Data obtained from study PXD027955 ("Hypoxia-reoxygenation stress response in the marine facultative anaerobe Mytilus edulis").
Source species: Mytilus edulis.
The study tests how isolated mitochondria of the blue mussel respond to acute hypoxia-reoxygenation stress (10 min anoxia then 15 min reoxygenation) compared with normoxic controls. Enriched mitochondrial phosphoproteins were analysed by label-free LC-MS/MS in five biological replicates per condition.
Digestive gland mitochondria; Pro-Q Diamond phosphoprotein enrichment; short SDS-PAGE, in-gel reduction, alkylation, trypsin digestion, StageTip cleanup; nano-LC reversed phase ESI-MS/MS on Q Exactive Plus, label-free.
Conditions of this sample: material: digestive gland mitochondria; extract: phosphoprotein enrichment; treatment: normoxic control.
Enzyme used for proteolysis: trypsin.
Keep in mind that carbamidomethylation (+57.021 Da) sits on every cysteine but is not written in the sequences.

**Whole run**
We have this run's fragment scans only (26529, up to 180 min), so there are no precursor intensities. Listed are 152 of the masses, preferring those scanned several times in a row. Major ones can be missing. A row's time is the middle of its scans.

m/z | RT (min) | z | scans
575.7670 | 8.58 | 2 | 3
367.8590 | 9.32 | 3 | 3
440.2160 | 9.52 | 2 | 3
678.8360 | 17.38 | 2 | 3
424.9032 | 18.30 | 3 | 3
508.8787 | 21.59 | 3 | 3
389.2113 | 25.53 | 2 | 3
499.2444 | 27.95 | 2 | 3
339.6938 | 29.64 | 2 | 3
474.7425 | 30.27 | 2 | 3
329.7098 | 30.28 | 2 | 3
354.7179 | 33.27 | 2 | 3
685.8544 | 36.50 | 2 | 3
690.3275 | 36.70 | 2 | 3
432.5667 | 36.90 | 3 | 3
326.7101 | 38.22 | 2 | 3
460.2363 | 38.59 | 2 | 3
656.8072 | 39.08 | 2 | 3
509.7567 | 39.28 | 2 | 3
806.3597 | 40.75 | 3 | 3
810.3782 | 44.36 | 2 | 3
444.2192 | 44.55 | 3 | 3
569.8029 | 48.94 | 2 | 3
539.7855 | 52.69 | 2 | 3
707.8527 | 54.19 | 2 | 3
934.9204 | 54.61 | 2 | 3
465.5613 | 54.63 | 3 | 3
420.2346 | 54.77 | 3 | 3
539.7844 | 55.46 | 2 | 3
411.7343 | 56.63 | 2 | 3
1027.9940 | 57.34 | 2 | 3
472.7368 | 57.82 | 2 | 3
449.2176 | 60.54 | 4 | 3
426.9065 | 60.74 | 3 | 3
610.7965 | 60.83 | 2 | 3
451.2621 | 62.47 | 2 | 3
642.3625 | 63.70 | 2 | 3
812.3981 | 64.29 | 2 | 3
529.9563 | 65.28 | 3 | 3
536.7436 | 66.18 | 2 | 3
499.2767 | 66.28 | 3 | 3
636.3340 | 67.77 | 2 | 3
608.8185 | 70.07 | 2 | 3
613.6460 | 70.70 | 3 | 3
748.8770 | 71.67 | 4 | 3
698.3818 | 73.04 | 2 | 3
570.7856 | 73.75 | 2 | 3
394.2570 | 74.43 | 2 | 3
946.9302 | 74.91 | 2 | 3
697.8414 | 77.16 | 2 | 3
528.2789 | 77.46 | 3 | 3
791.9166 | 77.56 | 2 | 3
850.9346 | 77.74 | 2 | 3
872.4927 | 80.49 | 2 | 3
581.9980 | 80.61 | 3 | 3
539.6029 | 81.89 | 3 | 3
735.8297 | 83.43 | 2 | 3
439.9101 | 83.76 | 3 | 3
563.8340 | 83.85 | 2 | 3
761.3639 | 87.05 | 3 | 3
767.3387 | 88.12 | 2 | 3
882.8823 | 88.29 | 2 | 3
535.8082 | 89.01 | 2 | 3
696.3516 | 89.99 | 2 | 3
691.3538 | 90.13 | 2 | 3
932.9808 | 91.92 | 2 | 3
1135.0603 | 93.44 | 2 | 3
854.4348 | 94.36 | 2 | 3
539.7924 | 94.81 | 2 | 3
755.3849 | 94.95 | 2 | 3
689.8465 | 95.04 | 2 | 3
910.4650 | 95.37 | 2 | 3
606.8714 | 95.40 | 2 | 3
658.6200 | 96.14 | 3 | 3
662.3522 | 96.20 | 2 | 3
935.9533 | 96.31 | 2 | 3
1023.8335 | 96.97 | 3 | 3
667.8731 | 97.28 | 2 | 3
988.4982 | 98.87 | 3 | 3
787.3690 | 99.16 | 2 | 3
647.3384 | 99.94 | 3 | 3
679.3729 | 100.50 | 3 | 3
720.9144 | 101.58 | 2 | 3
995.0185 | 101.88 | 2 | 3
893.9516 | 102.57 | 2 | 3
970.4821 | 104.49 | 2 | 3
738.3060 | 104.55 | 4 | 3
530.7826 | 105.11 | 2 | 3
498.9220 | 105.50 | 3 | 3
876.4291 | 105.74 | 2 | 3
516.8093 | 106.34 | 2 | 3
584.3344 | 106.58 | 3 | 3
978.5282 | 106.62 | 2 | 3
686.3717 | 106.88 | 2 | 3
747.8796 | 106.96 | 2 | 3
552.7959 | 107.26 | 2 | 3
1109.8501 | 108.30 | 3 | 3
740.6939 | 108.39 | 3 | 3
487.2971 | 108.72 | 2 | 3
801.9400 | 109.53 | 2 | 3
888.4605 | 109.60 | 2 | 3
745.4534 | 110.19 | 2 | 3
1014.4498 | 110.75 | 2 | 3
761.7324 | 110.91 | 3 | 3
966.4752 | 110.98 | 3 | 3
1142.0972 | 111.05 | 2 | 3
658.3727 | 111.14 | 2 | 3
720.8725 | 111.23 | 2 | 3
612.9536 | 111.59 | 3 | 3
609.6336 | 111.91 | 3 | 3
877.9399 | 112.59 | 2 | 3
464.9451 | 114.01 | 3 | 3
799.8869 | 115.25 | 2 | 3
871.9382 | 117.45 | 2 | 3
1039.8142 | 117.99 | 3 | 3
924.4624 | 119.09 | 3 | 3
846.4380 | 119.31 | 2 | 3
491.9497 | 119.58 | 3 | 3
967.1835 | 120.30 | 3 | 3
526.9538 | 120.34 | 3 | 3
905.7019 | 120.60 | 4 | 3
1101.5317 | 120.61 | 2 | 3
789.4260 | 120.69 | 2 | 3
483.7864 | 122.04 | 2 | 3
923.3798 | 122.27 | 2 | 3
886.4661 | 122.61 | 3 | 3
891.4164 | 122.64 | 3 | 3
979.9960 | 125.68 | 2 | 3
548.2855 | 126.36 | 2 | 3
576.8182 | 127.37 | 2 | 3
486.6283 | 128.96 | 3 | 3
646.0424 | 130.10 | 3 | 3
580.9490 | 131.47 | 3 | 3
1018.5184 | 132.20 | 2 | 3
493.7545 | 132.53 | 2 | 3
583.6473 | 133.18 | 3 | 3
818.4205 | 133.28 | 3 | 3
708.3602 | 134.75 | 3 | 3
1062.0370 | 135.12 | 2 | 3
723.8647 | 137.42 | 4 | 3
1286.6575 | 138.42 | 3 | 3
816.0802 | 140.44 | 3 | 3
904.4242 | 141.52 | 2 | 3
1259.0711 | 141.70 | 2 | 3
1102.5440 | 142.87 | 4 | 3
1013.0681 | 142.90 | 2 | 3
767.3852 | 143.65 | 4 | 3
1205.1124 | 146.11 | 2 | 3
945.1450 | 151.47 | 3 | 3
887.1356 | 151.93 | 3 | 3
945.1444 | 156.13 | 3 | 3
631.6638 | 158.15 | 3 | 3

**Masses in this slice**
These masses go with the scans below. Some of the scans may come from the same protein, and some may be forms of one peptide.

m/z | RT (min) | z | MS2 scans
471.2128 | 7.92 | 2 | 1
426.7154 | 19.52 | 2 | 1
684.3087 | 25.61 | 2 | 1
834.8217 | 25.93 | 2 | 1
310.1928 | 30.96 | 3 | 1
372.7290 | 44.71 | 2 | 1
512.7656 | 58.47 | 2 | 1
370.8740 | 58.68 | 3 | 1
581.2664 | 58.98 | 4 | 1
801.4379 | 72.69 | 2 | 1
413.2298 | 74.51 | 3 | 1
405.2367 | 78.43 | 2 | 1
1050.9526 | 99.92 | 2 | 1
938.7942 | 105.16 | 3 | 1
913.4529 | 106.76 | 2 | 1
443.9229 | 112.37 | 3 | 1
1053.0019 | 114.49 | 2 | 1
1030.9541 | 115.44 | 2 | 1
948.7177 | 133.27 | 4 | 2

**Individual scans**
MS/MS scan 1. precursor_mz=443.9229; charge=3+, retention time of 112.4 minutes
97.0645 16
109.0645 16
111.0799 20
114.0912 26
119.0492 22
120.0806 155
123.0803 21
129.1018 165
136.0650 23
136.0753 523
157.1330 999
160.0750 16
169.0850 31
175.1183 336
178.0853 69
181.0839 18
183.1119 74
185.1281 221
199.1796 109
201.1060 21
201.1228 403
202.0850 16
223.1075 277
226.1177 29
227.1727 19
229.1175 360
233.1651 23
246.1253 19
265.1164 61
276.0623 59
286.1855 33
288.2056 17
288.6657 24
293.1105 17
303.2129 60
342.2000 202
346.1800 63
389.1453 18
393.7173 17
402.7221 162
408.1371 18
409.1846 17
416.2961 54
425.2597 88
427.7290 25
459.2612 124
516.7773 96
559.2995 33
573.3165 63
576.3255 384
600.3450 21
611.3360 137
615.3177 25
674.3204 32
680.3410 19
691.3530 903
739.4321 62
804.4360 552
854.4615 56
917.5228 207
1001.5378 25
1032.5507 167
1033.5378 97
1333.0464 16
Candidate: AILDLIDCIKR (0.99)
Source protein: PLS3 (MEDL_23495, A0A8S3RSA0)
Annotation: 175.1183 (y1), 303.2129 (y2), 416.2961 (y3), 576.3255 (y4), 288.6657 (y4++), 691.3530 (y5), 346.1800 (y5++), 804.4360 (y6), 402.7221 (y6++), 917.5228 (y7), 459.2612 (y7++), 1032.5507 (y8), 516.7773 (y8++), 573.3165 (y9++), 185.1281 (b2), 286.1855 (y2-NH3), 559.2995 (y4-NH3), 674.3204 (y5-NH3), 393.7173 (y6-H2O++), 157.1330 (a2), 199.1796 (int(IL-CO)), 201.1228 (int(LD-CO)), 227.1727 (int(IL)), 229.1175 (int(LD)), 276.0623 (int(DC)), 342.2000 (int(ILD)), 389.1453 (int(IDC))
Apparently also in the isolation window: SYYEDLFDKWHIR (4+, m/z 443.72): 425.2597 (y3), 611.3360 (y4), 739.4321 (y5), 854.4615 (y6)

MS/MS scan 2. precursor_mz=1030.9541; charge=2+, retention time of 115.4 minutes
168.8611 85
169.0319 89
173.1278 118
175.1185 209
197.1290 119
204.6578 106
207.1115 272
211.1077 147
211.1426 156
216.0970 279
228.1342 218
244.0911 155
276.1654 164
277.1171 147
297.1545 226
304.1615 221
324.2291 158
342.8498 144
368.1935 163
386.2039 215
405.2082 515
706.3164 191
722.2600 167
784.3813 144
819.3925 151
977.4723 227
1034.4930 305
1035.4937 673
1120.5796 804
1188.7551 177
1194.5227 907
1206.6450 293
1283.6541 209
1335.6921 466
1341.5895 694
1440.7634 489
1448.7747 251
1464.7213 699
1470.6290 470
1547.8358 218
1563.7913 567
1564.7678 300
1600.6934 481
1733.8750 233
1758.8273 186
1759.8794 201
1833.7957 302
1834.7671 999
Candidate: VQSFEEFCGGTLWDETR (0.99)
Source protein: ABC-type glutathione-S-conjugate transporter (MEDL_18528, A0A8S3RAR4)
Annotation: 175.1185 (y1), 276.1654 (y2), 405.2082 (y3), 706.3164 (y5), 819.3925 (y6), 977.4723 (y8), 1034.4930 (y9), 1194.5227 (y10), 1341.5895 (y11), 1470.6290 (y12), 1833.7957 (y15), 228.1342 (b2), 211.1077 (b2-NH3), 297.1545 (b3-H2O), 216.0970 (int(GGT))

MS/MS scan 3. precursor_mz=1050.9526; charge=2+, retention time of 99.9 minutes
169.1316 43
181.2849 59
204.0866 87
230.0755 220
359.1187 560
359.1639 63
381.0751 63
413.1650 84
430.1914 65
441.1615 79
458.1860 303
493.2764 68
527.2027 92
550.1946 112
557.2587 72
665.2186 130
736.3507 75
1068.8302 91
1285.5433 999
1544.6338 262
Candidate: DNEVVCVPCYEDQFAQK (0.90)
Source protein: Four and a half LIM domains protein 5,Four and a half LIM domains protein 1,Four and a half LIM domains protein 2,Four and a half LIM domains protein 3,Protein espinas (MEDL_12719, A0A8S3QQN0)
Annotation: 493.2764 (y4), 736.3507 (y6), 1285.5433 (y10), 1544.6338 (y12), 230.0755 (b2), 359.1187 (b3), 458.1860 (b4), 557.2587 (b5), 441.1615 (b4-NH3), 430.1914 (a4), 550.1946 (int(PCYE)), 665.2186 (int(PCYED))

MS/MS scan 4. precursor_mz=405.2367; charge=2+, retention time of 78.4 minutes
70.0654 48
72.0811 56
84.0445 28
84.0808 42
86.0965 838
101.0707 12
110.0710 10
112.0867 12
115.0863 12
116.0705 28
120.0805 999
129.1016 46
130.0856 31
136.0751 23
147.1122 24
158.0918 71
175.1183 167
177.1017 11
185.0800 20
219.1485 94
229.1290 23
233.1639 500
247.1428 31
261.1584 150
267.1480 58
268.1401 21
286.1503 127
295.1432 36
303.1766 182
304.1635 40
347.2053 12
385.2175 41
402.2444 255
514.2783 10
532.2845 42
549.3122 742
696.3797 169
Candidate: LFFVGAR (0.99)
Source protein: SLC7A5 (MEDL_22172, A0A8S3REW2)
Annotation: 175.1183 (y1), 303.1766 (y3), 402.2444 (y4), 549.3122 (y5), 696.3797 (y6), 261.1584 (b2), 158.0918 (y1-NH3), 229.1290 (y2-NH3), 286.1503 (y3-NH3), 385.2175 (y4-NH3), 532.2845 (y5-NH3), 233.1639 (a2), 219.1485 (int(FV-CO)), 247.1428 (int(FV)), 267.1480 (int(FF-CO)), 295.1432 (int(FF)), 304.1635 (int(FVG)), 72.0811 (immonium V), 86.0965 (immonium L/I), 112.0867 (immonium R-NH3), 120.0805 (immonium F)

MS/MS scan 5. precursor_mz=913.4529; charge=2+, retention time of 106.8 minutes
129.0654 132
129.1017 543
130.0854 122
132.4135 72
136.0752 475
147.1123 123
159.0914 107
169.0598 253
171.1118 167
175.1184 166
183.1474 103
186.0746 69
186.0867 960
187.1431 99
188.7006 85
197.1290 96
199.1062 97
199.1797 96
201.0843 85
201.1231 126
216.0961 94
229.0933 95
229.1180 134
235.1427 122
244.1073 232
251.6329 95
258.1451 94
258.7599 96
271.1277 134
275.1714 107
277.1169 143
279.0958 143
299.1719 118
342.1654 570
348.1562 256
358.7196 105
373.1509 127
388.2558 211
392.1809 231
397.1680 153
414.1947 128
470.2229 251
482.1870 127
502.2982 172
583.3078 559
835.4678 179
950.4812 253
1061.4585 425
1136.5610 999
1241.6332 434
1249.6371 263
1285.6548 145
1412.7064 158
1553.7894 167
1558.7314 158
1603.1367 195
Candidate: GQIDYLGEDSFVNIQK (0.99)
Source protein: glycogenin glucosyltransferase (MEDL_15825, A0A8S3R298)
Annotation: 147.1123 (y1), 275.1714 (y2), 388.2558 (y3), 502.2982 (y4), 835.4678 (y7), 950.4812 (y8), 1136.5610 (y10), 1249.6371 (y11), 1412.7064 (y12), 186.0867 (b2), 299.1719 (b3), 414.1947 (b4), 129.1017 (y1-H2O), 130.0854 (y1-NH3), 258.1451 (y2-NH3), 169.0598 (b2-NH3), 397.1680 (b4-NH3), 171.1118 (int(LG)), 201.1231 (int(ID-CO)), 229.1180 (int(ID)), 279.0958 (int(DY)), 392.1809 (int(IDY)), 136.0752 (immonium Y)

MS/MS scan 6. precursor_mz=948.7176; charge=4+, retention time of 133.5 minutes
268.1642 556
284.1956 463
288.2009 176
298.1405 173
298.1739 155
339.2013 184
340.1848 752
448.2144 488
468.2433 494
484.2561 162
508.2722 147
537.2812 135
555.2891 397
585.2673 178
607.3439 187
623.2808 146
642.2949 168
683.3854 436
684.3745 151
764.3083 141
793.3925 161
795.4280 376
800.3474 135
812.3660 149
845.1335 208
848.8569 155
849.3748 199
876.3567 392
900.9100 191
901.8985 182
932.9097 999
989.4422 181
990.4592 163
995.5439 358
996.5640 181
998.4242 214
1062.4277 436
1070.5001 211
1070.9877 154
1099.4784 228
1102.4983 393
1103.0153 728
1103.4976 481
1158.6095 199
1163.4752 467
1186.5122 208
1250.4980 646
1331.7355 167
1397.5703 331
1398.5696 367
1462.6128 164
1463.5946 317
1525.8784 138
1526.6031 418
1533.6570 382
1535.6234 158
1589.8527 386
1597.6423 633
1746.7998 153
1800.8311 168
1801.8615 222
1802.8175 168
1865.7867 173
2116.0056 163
Candidate: LGLFSQM(ox)IKPSIWAPELPAVAEFSTGESM(ox)GHSADR (0.99)
Source protein: acetyl-CoA C-acyltransferase (MEDL_21777, A0A8S3RL88)
Annotation: 448.2144 (y4), 585.2673 (y5), 642.2949 (y6), 876.3567 (y8), 1062.4277 (y10), 1163.4752 (y11), 1250.4980 (y12), 1397.5703 (y13), 1526.6031 (y14), 1597.6423 (y15), 848.8569 (y16++), 932.9097 (y18++), 989.4422 (y19++), 1102.4983 (y21++), 284.1956 (b3), 793.3925 (b7), 1331.7355 (b12), 812.3660 (y8-CH4SO), 998.4242 (y10-CH4SO), 1099.4784 (y11-CH4SO), 1186.5122 (y12-CH4SO), 1462.6128 (y14-CH4SO), 1533.6570 (y15-CH4SO), 900.9100 (y18-CH4SO++), 1070.5001 (y21-CH4SO++), 1800.8311 (b34-NH3++), 268.1642 (int(PAV)), 298.1405 (int(APE)), 298.1739 (int(PSI)), 339.2013 (int(PAVA)), 340.1848 (int(PEL)), 468.2433 (int(PAVAE)), 484.2561 (int(PSIW)), 508.2722 (int(PELPA)), 555.2891 (int(PSIWA)), 607.3439 (int(PELPAV)), 1398.5696 (y13 13C)

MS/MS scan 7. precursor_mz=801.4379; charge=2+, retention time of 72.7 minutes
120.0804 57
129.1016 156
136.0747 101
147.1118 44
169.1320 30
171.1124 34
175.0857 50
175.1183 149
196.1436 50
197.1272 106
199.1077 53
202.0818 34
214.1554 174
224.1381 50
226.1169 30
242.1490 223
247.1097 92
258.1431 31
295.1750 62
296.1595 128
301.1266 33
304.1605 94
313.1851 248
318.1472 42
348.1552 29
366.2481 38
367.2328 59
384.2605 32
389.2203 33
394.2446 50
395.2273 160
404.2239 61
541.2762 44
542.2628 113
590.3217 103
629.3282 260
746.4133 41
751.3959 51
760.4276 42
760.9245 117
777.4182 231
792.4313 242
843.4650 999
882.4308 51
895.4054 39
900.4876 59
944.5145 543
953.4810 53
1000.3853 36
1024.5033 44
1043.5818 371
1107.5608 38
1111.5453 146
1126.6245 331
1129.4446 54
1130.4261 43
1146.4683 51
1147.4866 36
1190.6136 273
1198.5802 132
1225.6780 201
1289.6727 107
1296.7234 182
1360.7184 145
Candidate: QLAVM(ox)VTPGVSQSLR (0.99)
Source protein: glycogenin glucosyltransferase (MEDL_15825, A0A8S3R298)
Annotation: 175.1183 (y1), 590.3217 (y5), 746.4133 (y7), 843.4650 (y8), 944.5145 (y9), 1043.5818 (y10), 1190.6136 (y11), 1289.6727 (y12), 1360.7184 (y13), 242.1490 (b2), 313.1851 (b3), 1126.6245 (y11-CH4SO), 1225.6780 (y12-CH4SO), 1296.7234 (y13-CH4SO), 224.1381 (b2-H2O), 295.1750 (b3-H2O), 296.1595 (b3-NH3), 394.2446 (b4-H2O), 395.2273 (b4-NH3), 541.2762 (b5-H2O), 542.2628 (b5-NH3), 214.1554 (a2), 792.4313 (precursor-H2O++), 171.1124 (int(AV)), 199.1077 (int(TP)), 247.1097 (int(VM(ox))), 318.1472 (int(AVM(ox))), 348.1552 (int(M(ox)VT))

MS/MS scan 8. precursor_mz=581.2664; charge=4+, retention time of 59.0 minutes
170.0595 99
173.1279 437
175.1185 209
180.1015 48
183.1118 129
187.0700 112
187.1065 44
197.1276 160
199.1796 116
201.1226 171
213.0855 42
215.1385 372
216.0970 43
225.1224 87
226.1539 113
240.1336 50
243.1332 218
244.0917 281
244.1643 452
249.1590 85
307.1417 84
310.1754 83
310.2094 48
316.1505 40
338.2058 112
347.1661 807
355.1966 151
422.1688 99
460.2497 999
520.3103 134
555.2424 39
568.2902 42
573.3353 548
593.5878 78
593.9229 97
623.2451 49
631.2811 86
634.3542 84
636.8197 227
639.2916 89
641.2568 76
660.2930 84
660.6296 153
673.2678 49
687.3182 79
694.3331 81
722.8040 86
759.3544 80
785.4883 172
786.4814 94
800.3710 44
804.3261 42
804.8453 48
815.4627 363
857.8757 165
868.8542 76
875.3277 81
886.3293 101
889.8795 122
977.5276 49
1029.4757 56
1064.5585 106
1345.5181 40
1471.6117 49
Candidate: GGEVSLDM(ox)EDHRTEDYVQPK picked at isotope +1 (0.99)
Source protein: SHP1 (MEDL_49319, A0A8S3TZW6)
Annotation: 244.1643 (y2), 634.3542 (y5), 568.2902 (y9++), 636.8197 (y10++), 694.3331 (y11++), 555.2424 (y13+++), 889.8795 (y14++), 593.5878 (y14+++), 631.2811 (y15+++), 660.2930 (y16+++), 244.0917 (b3), 226.1539 (y2-H2O), 355.1966 (y3-NH3), 216.0970 (a3), 593.9229 (y14+++ 13C), 660.6296 (y16+++ 13C)

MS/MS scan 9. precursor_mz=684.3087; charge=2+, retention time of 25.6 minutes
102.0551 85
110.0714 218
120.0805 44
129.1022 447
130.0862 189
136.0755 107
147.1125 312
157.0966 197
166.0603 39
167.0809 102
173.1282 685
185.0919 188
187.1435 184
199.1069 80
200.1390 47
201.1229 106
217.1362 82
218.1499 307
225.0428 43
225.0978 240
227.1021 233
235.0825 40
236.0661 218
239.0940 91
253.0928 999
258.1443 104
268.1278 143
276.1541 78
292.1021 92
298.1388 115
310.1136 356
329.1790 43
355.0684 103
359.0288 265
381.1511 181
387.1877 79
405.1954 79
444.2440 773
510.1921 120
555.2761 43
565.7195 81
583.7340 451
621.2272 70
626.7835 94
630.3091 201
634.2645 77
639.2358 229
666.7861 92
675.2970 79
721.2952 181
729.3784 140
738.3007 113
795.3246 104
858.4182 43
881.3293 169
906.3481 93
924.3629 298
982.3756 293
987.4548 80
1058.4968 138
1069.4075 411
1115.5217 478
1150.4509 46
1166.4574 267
Candidate: DHGAEEVGEPEAK (0.99)
Source protein: SHP1 (MEDL_49319, A0A8S3TZW6)
Annotation: 147.1125 (y1), 218.1499 (y2), 444.2440 (y4), 630.3091 (y6), 729.3784 (y7), 858.4182 (y8), 987.4548 (y9), 1058.4968 (y10), 1115.5217 (y11), 253.0928 (b2), 310.1136 (b3), 381.1511 (b4), 510.1921 (b5), 639.2358 (b6), 738.3007 (b7), 795.3246 (b8), 924.3629 (b9), 1150.4509 (b11), 129.1022 (y1-H2O), 130.0862 (y1-NH3), 200.1390 (y2-H2O), 201.1229 (y2-NH3), 329.1790 (y3-H2O), 555.2761 (y5-H2O), 235.0825 (b2-H2O), 292.1021 (b3-H2O), 621.2272 (b6-H2O), 906.3481 (b9-H2O), 225.0978 (a2), 675.2970 (precursor-H2O++), 157.0966 (int(VG)), 199.1069 (int(EP-CO)), 227.1021 (int(EP)), 298.1388 (int(PEA)), 102.0551 (immonium E), 110.0714 (immonium H)

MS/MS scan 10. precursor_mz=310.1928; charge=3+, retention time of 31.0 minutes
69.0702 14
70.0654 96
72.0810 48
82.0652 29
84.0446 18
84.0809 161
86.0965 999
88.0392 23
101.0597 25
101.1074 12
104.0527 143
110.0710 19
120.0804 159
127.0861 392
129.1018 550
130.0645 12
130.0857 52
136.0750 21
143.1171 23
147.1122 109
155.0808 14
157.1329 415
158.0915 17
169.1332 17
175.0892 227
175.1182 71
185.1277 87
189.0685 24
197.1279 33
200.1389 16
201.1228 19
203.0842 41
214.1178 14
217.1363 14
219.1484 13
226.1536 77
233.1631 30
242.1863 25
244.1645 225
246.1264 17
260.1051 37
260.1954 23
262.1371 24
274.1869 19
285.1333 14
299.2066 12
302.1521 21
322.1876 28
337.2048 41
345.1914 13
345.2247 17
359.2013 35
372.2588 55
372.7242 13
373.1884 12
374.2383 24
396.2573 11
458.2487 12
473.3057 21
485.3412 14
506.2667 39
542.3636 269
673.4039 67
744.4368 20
Candidate: ALAMGLKPK (0.99)
Source protein: acetyl-CoA C-acyltransferase (MEDL_21777, A0A8S3RL88)
Annotation: 147.1122 (y1), 244.1645 (y2), 372.2588 (y3), 485.3412 (y4), 542.3636 (y5), 673.4039 (y6), 337.2048 (y6++), 744.4368 (y7), 372.7242 (y7++), 185.1277 (b2), 129.1018 (y1-H2O), 130.0857 (y1-NH3), 226.1536 (y2-H2O), 157.1329 (a2), 175.0892 (int(AM-CO)), 189.0685 (int(MG)), 203.0842 (int(AM)), 242.1863 (int(LK)), 260.1051 (int(AMG)), 299.2066 (int(GLK)), 302.1521 (int(MGL)), 373.1884 (int(LAMG)), 396.2573 (int(GLKP)), 70.0654 (immonium P), 84.0809 (immonium K-NH3), 86.0965 (immonium L/I), 101.1074 (immonium K), 104.0527 (immonium M)

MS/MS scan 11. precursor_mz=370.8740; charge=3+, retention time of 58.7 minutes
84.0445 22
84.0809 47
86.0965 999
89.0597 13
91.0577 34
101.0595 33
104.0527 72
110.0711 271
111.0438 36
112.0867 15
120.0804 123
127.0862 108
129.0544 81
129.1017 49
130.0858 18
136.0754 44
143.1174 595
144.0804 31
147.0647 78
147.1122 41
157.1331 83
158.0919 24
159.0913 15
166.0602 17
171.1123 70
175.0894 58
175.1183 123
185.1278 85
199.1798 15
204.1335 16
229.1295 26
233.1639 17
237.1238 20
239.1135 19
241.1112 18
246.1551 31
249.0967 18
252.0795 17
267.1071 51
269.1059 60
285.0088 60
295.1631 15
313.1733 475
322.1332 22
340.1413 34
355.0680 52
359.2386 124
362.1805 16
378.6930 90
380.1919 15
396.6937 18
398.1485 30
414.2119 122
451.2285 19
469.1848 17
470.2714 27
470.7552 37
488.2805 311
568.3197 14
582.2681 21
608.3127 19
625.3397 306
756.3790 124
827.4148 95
Candidate: IQIMGAHGVGK (0.70); or something else (0.30)
Source protein: Uncharacterized protein (MEDL_51118, A0A8S3U077), if the peptide is right
Annotation: 147.1122 (y1), 204.1335 (y2), 568.3197 (y6), 625.3397 (y7), 313.1733 (y7++), 756.3790 (y8), 378.6930 (y8++), 129.1017 (y1-H2O), 130.0858 (y1-NH3), 608.3127 (y7-NH3), 84.0445 (immonium Q-NH3), 84.0809 (immonium K-NH3), 86.0965 (immonium L/I), 104.0527 (immonium M), 110.0711 (immonium H)

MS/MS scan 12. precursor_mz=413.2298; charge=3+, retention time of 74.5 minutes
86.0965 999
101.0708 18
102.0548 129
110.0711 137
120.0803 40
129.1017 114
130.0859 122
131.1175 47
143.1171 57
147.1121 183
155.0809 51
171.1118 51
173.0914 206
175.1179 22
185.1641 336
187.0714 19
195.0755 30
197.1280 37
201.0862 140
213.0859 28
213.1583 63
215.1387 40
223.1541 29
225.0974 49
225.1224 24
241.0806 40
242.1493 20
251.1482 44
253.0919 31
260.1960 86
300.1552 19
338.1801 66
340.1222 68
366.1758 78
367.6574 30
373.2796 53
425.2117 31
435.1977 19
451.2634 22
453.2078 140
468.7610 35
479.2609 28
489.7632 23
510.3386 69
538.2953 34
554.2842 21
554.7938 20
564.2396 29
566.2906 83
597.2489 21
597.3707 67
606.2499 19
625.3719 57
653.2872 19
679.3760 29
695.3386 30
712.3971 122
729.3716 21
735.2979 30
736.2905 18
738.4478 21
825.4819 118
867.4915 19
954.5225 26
Candidate: IQEEIDHLLK (0.99)
Source protein: Uncharacterized protein (MEDL_18875, A0A8S3RC25)
Annotation: 147.1121 (y1), 260.1960 (y2), 373.2796 (y3), 510.3386 (y4), 738.4478 (y6), 867.4915 (y7), 242.1493 (b2), 129.1017 (y1-H2O), 130.0859 (y1-NH3), 489.7632 (y8-H2O++), 554.2842 (y9-NH3++), 225.1224 (b2-NH3), 366.1758 (int(IDH)), 479.2609 (int(IDHL)), 86.0965 (immonium L/I), 101.0708 (immonium Q), 102.0548 (immonium E), 110.0711 (immonium H)

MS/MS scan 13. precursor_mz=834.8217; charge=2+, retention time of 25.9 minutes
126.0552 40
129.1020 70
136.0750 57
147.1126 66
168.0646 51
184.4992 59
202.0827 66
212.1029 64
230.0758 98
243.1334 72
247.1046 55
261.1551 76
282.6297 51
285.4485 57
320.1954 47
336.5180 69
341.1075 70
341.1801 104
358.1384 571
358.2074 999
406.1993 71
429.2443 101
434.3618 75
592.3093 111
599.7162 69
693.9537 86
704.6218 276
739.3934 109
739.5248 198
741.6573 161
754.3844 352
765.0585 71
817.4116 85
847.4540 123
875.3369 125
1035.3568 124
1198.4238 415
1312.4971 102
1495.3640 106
Candidate: NDQIYCSDCHDNK (0.99)
Source protein: Four and a half LIM domains protein 5,Four and a half LIM domains protein 1,Four and a half LIM domains protein 2,Four and a half LIM domains protein 3,Protein espinas (MEDL_12719, A0A8S3QQN0)
Annotation: 147.1126 (y1), 261.1551 (y2), 875.3369 (y7), 1035.3568 (y8), 1198.4238 (y9), 599.7162 (y9++), 230.0758 (b2), 358.1384 (b3), 129.1020 (y1-H2O), 341.1075 (b3-NH3), 202.0827 (a2), 136.0750 (immonium Y)

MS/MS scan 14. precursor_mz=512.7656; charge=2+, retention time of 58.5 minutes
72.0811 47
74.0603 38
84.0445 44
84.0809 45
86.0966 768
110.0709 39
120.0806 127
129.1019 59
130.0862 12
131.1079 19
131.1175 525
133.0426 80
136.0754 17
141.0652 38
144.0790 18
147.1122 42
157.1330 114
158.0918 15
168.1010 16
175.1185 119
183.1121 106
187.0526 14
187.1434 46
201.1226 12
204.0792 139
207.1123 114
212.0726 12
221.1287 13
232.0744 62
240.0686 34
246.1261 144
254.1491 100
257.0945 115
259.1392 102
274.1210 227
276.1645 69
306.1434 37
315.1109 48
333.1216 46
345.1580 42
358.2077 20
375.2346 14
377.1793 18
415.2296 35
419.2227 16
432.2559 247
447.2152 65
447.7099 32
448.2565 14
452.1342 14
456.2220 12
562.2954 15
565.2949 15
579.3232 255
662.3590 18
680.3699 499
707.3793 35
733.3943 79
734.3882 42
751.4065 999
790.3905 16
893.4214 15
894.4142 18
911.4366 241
Candidate: LCATFGVTR (0.99)
Source protein: acetyl-CoA C-acyltransferase (MEDL_21777, A0A8S3RL88)
Annotation: 175.1185 (y1), 276.1645 (y2), 375.2346 (y3), 432.2559 (y4), 579.3232 (y5), 680.3699 (y6), 751.4065 (y7), 911.4366 (y8), 456.2220 (y8++), 274.1210 (b2), 345.1580 (b3), 158.0918 (y1-NH3), 259.1392 (y2-NH3), 358.2077 (y3-NH3), 415.2296 (y4-NH3), 562.2954 (y5-NH3), 662.3590 (y6-H2O), 733.3943 (y7-H2O), 893.4214 (y8-H2O), 894.4142 (y8-NH3), 447.2152 (y8-H2O++), 447.7099 (y8-NH3++), 246.1261 (a2), 183.1121 (int(VT-H2O)), 201.1226 (int(VT)), 204.0792 (int(CA-CO)), 232.0744 (int(CA)), 306.1434 (int(TFG)), 315.1109 (int(CAT-H2O)), 333.1216 (int(CAT)), 377.1793 (int(ATFG)), 72.0811 (immonium V), 74.0603 (immonium T), 86.0966 (immonium L/I), 120.0806 (immonium F), 133.0426 (immonium C(cam))

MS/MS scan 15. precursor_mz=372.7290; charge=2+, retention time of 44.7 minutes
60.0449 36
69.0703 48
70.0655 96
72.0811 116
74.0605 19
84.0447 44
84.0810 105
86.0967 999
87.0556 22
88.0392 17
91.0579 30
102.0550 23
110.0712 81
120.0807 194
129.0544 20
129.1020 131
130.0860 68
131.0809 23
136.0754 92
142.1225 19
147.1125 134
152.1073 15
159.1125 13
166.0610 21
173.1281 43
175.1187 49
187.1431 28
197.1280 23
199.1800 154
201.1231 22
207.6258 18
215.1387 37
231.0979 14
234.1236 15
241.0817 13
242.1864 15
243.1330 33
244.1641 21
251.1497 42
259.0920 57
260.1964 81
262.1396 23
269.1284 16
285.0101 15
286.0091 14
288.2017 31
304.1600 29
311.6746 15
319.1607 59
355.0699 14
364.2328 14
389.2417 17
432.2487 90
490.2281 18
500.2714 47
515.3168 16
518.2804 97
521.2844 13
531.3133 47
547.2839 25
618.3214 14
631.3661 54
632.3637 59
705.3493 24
Candidate: unidentified

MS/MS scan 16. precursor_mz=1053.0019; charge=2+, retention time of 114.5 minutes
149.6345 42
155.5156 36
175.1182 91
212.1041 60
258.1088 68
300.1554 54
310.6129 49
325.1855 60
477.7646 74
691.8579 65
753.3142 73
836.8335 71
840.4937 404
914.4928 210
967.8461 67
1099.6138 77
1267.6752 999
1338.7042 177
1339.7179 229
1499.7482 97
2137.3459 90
Candidate: LGECFCAPACVPGGDIILR (0.90)
Source protein: Uncharacterized protein (MEDL_38592, A0A8S3T8Q2)
Annotation: 175.1182 (y1), 840.4937 (y8), 1267.6752 (y12), 1338.7042 (y13), 300.1554 (b3), 212.1041 (int(PGG)), 1339.7179 (y13 13C)

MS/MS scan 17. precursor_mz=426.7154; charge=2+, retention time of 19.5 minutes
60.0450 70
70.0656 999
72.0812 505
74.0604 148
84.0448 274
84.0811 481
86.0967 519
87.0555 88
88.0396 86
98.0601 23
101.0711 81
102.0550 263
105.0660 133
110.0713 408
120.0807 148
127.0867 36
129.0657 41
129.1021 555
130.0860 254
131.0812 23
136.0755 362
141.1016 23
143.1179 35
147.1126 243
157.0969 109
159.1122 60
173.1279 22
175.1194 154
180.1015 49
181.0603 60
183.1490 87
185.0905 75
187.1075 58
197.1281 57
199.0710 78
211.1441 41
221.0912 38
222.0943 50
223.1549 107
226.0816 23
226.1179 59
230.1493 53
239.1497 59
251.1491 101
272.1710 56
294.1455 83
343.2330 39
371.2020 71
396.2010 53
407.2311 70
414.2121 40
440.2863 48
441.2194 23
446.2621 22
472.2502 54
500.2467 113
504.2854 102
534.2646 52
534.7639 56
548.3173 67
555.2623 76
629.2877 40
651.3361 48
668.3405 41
Candidate: TDREFGK (0.30); or something else (0.70)
Source protein: SSD domain-containing protein (MEDL_33197, A0A8S3SHX2), if the peptide is right
Annotation: 147.1126 (y1), 129.1021 (y1-H2O), 130.0860 (y1-NH3), 187.1075 (y2-NH3), 199.0710 (b2-H2O), 74.0604 (a1), 84.0448 (immonium E-H2O), 84.0811 (immonium K-NH3), 88.0396 (immonium D), 102.0550 (immonium E), 120.0807 (immonium F)

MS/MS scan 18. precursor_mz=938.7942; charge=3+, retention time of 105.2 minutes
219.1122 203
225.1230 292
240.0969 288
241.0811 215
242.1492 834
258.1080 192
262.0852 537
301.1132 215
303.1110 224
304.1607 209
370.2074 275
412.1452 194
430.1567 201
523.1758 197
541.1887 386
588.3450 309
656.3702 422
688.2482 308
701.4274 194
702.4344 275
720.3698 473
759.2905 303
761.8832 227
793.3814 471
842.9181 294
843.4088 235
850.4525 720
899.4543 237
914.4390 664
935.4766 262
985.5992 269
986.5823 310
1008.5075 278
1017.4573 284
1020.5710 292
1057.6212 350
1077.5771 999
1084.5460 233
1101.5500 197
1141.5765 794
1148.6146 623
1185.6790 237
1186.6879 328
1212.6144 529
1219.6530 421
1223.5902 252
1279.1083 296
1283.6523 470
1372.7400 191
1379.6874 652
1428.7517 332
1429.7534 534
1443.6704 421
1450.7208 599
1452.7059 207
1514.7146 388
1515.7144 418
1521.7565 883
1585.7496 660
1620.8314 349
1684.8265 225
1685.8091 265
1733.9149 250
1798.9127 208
Candidate: LQQEDGQFALVAACAAGGIGHGM(ox)LVER (0.99)
Source protein: acetyl-CoA C-acyltransferase (MEDL_21777, A0A8S3RL88)
Annotation: 304.1607 (y2), 720.3698 (y6), 914.4390 (y8), 1084.5460 (y10), 1141.5765 (y11), 1212.6144 (y12), 1283.6523 (y13), 1443.6704 (y14), 1514.7146 (y15), 1585.7496 (y16), 793.3814 (y16++), 1684.8265 (y17), 842.9181 (y17++), 899.4543 (y18++), 1008.5075 (y20++), 242.1492 (b2), 370.2074 (b3), 1017.4573 (b9), 656.3702 (y6-CH4SO), 850.4525 (y8-CH4SO), 1077.5771 (y11-CH4SO), 1148.6146 (y12-CH4SO), 1219.6530 (y13-CH4SO), 1379.6874 (y14-CH4SO), 1450.7208 (y15-CH4SO), 1521.7565 (y16-CH4SO), 1620.8314 (y17-CH4SO), 1733.9149 (y18-CH4SO), 225.1230 (b2-NH3), 301.1132 (int(DGQ)), 303.1110 (int(AAC)), 430.1567 (int(QEDG)), 1515.7144 (y15 13C)

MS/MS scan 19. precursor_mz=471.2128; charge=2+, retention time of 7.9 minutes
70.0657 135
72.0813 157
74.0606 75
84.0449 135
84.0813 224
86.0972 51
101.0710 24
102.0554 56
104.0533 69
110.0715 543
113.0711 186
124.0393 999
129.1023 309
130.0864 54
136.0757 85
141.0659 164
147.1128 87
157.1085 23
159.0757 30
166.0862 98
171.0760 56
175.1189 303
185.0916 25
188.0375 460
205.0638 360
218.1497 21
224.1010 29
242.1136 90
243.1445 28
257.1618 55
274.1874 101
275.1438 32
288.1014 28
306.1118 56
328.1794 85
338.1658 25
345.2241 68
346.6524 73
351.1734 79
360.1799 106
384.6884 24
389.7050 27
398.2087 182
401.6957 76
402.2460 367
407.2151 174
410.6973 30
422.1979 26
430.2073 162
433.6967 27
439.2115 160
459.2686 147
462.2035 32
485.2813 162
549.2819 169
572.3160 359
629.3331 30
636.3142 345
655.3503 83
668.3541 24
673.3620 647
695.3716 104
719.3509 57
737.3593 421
Candidate: GM(ox)TSM(ox)GAVR (0.99)
Source protein: Transgelin (MEDL_50287, A0A8S3UAI8)
Annotation: 175.1189 (y1), 274.1874 (y2), 345.2241 (y3), 402.2460 (y4), 549.2819 (y5), 275.1438 (y5++), 636.3142 (y6), 737.3593 (y7), 205.0638 (b2), 306.1118 (b3), 157.1085 (y1-H2O), 257.1618 (y2-NH3), 485.2813 (y5-CH4SO), 243.1445 (y5-CH4SO++), 572.3160 (y6-CH4SO), 673.3620 (y7-CH4SO), 719.3509 (y7-H2O), 360.1799 (y7-H2O++), 433.6967 (y8-H2O++), 141.0659 (b2-CH4SO), 242.1136 (b3-CH4SO), 288.1014 (b3-H2O), 439.2115 (precursor-CH4SO++), 462.2035 (precursor-H2O++), 72.0813 (immonium V), 74.0606 (immonium T), 104.0533 (immonium M)

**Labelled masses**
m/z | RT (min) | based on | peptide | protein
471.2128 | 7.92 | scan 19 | GM(ox)TSM(ox)GAVR | Transgelin (A0A8S3UAI8)
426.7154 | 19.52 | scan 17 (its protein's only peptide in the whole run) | TDREFGK (only a guess) | SSD domain-containing protein (A0A8S3SHX2), if the peptide is right (rests on one peptide)
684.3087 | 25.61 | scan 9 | DHGAEEVGEPEAK | SHP1 (A0A8S3TZW6)
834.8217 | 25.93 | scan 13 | NDQIYCSDCHDNK | Four and a half LIM domains protein 5,Four and a half LIM domains protein 1,Four and a half LIM domains protein 2,Four and a half LIM domains protein 3,Protein espinas (A0A8S3QQN0)
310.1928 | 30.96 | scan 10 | ALAMGLKPK | acetyl-CoA C-acyltransferase (A0A8S3RL88)
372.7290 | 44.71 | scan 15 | unknown | -
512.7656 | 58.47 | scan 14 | LCATFGVTR | acetyl-CoA C-acyltransferase (A0A8S3RL88)
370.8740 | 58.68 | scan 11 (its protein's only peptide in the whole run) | IQIMGAHGVGK (uncertain) | Uncharacterized protein (A0A8S3U077), if the peptide is right (rests on one peptide)
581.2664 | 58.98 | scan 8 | GGEVSLDM(ox)EDHRTEDYVQPK picked at isotope +1 | SHP1 (A0A8S3TZW6)
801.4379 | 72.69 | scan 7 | QLAVM(ox)VTPGVSQSLR | glycogenin glucosyltransferase (A0A8S3R298)
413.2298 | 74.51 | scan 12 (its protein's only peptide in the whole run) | IQEEIDHLLK | Uncharacterized protein (A0A8S3RC25) (rests on one peptide)
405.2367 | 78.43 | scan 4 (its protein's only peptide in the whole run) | LFFVGAR | SLC7A5 (A0A8S3REW2) (rests on one peptide)
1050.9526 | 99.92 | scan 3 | DNEVVCVPCYEDQFAQK | Four and a half LIM domains protein 5,Four and a half LIM domains protein 1,Four and a half LIM domains protein 2,Four and a half LIM domains protein 3,Protein espinas (A0A8S3QQN0)
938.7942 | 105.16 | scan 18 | LQQEDGQFALVAACAAGGIGHGM(ox)LVER | acetyl-CoA C-acyltransferase (A0A8S3RL88)
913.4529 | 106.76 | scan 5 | GQIDYLGEDSFVNIQK | glycogenin glucosyltransferase (A0A8S3R298)
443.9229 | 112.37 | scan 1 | AILDLIDCIKR | PLS3 (A0A8S3RSA0)
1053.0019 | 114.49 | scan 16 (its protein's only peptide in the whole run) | LGECFCAPACVPGGDIILR | Uncharacterized protein (A0A8S3T8Q2) (rests on one peptide)
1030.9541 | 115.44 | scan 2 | VQSFEEFCGGTLWDETR | ABC-type glutathione-S-conjugate transporter (A0A8S3RAR4)
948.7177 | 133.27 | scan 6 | LGLFSQM(ox)IKPSIWAPELPAVAEFSTGESM(ox)GHSADR | acetyl-CoA C-acyltransferase (A0A8S3RL88)

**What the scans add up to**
- Scans 3 and 13: 2 peptides of Four and a half LIM domains protein 5,Four and a half LIM domains protein 1,Four and a half LIM domains protein 2,Four and a half LIM domains protein 3,Protein espinas (MEDL_12719, A0A8S3QQN0). These scans cover residues 416-428 and 477-493 of its 610 residues.
- Scans 5 and 7: 2 peptides of glycogenin glucosyltransferase (MEDL_15825, A0A8S3R298). These scans cover residues 38-52 and 477-492 of its 781 residues.
- Scans 6, 10, 14 and 18: 4 peptides of acetyl-CoA C-acyltransferase (MEDL_21777, A0A8S3RL88). These scans cover residues 191-234, 323-331 and 417-443 of its 446 residues.
- Scans 8 and 9: 2 peptides of SHP1 (MEDL_49319, A0A8S3TZW6). These scans cover residues 135-147 and 234-253 of its 376 residues.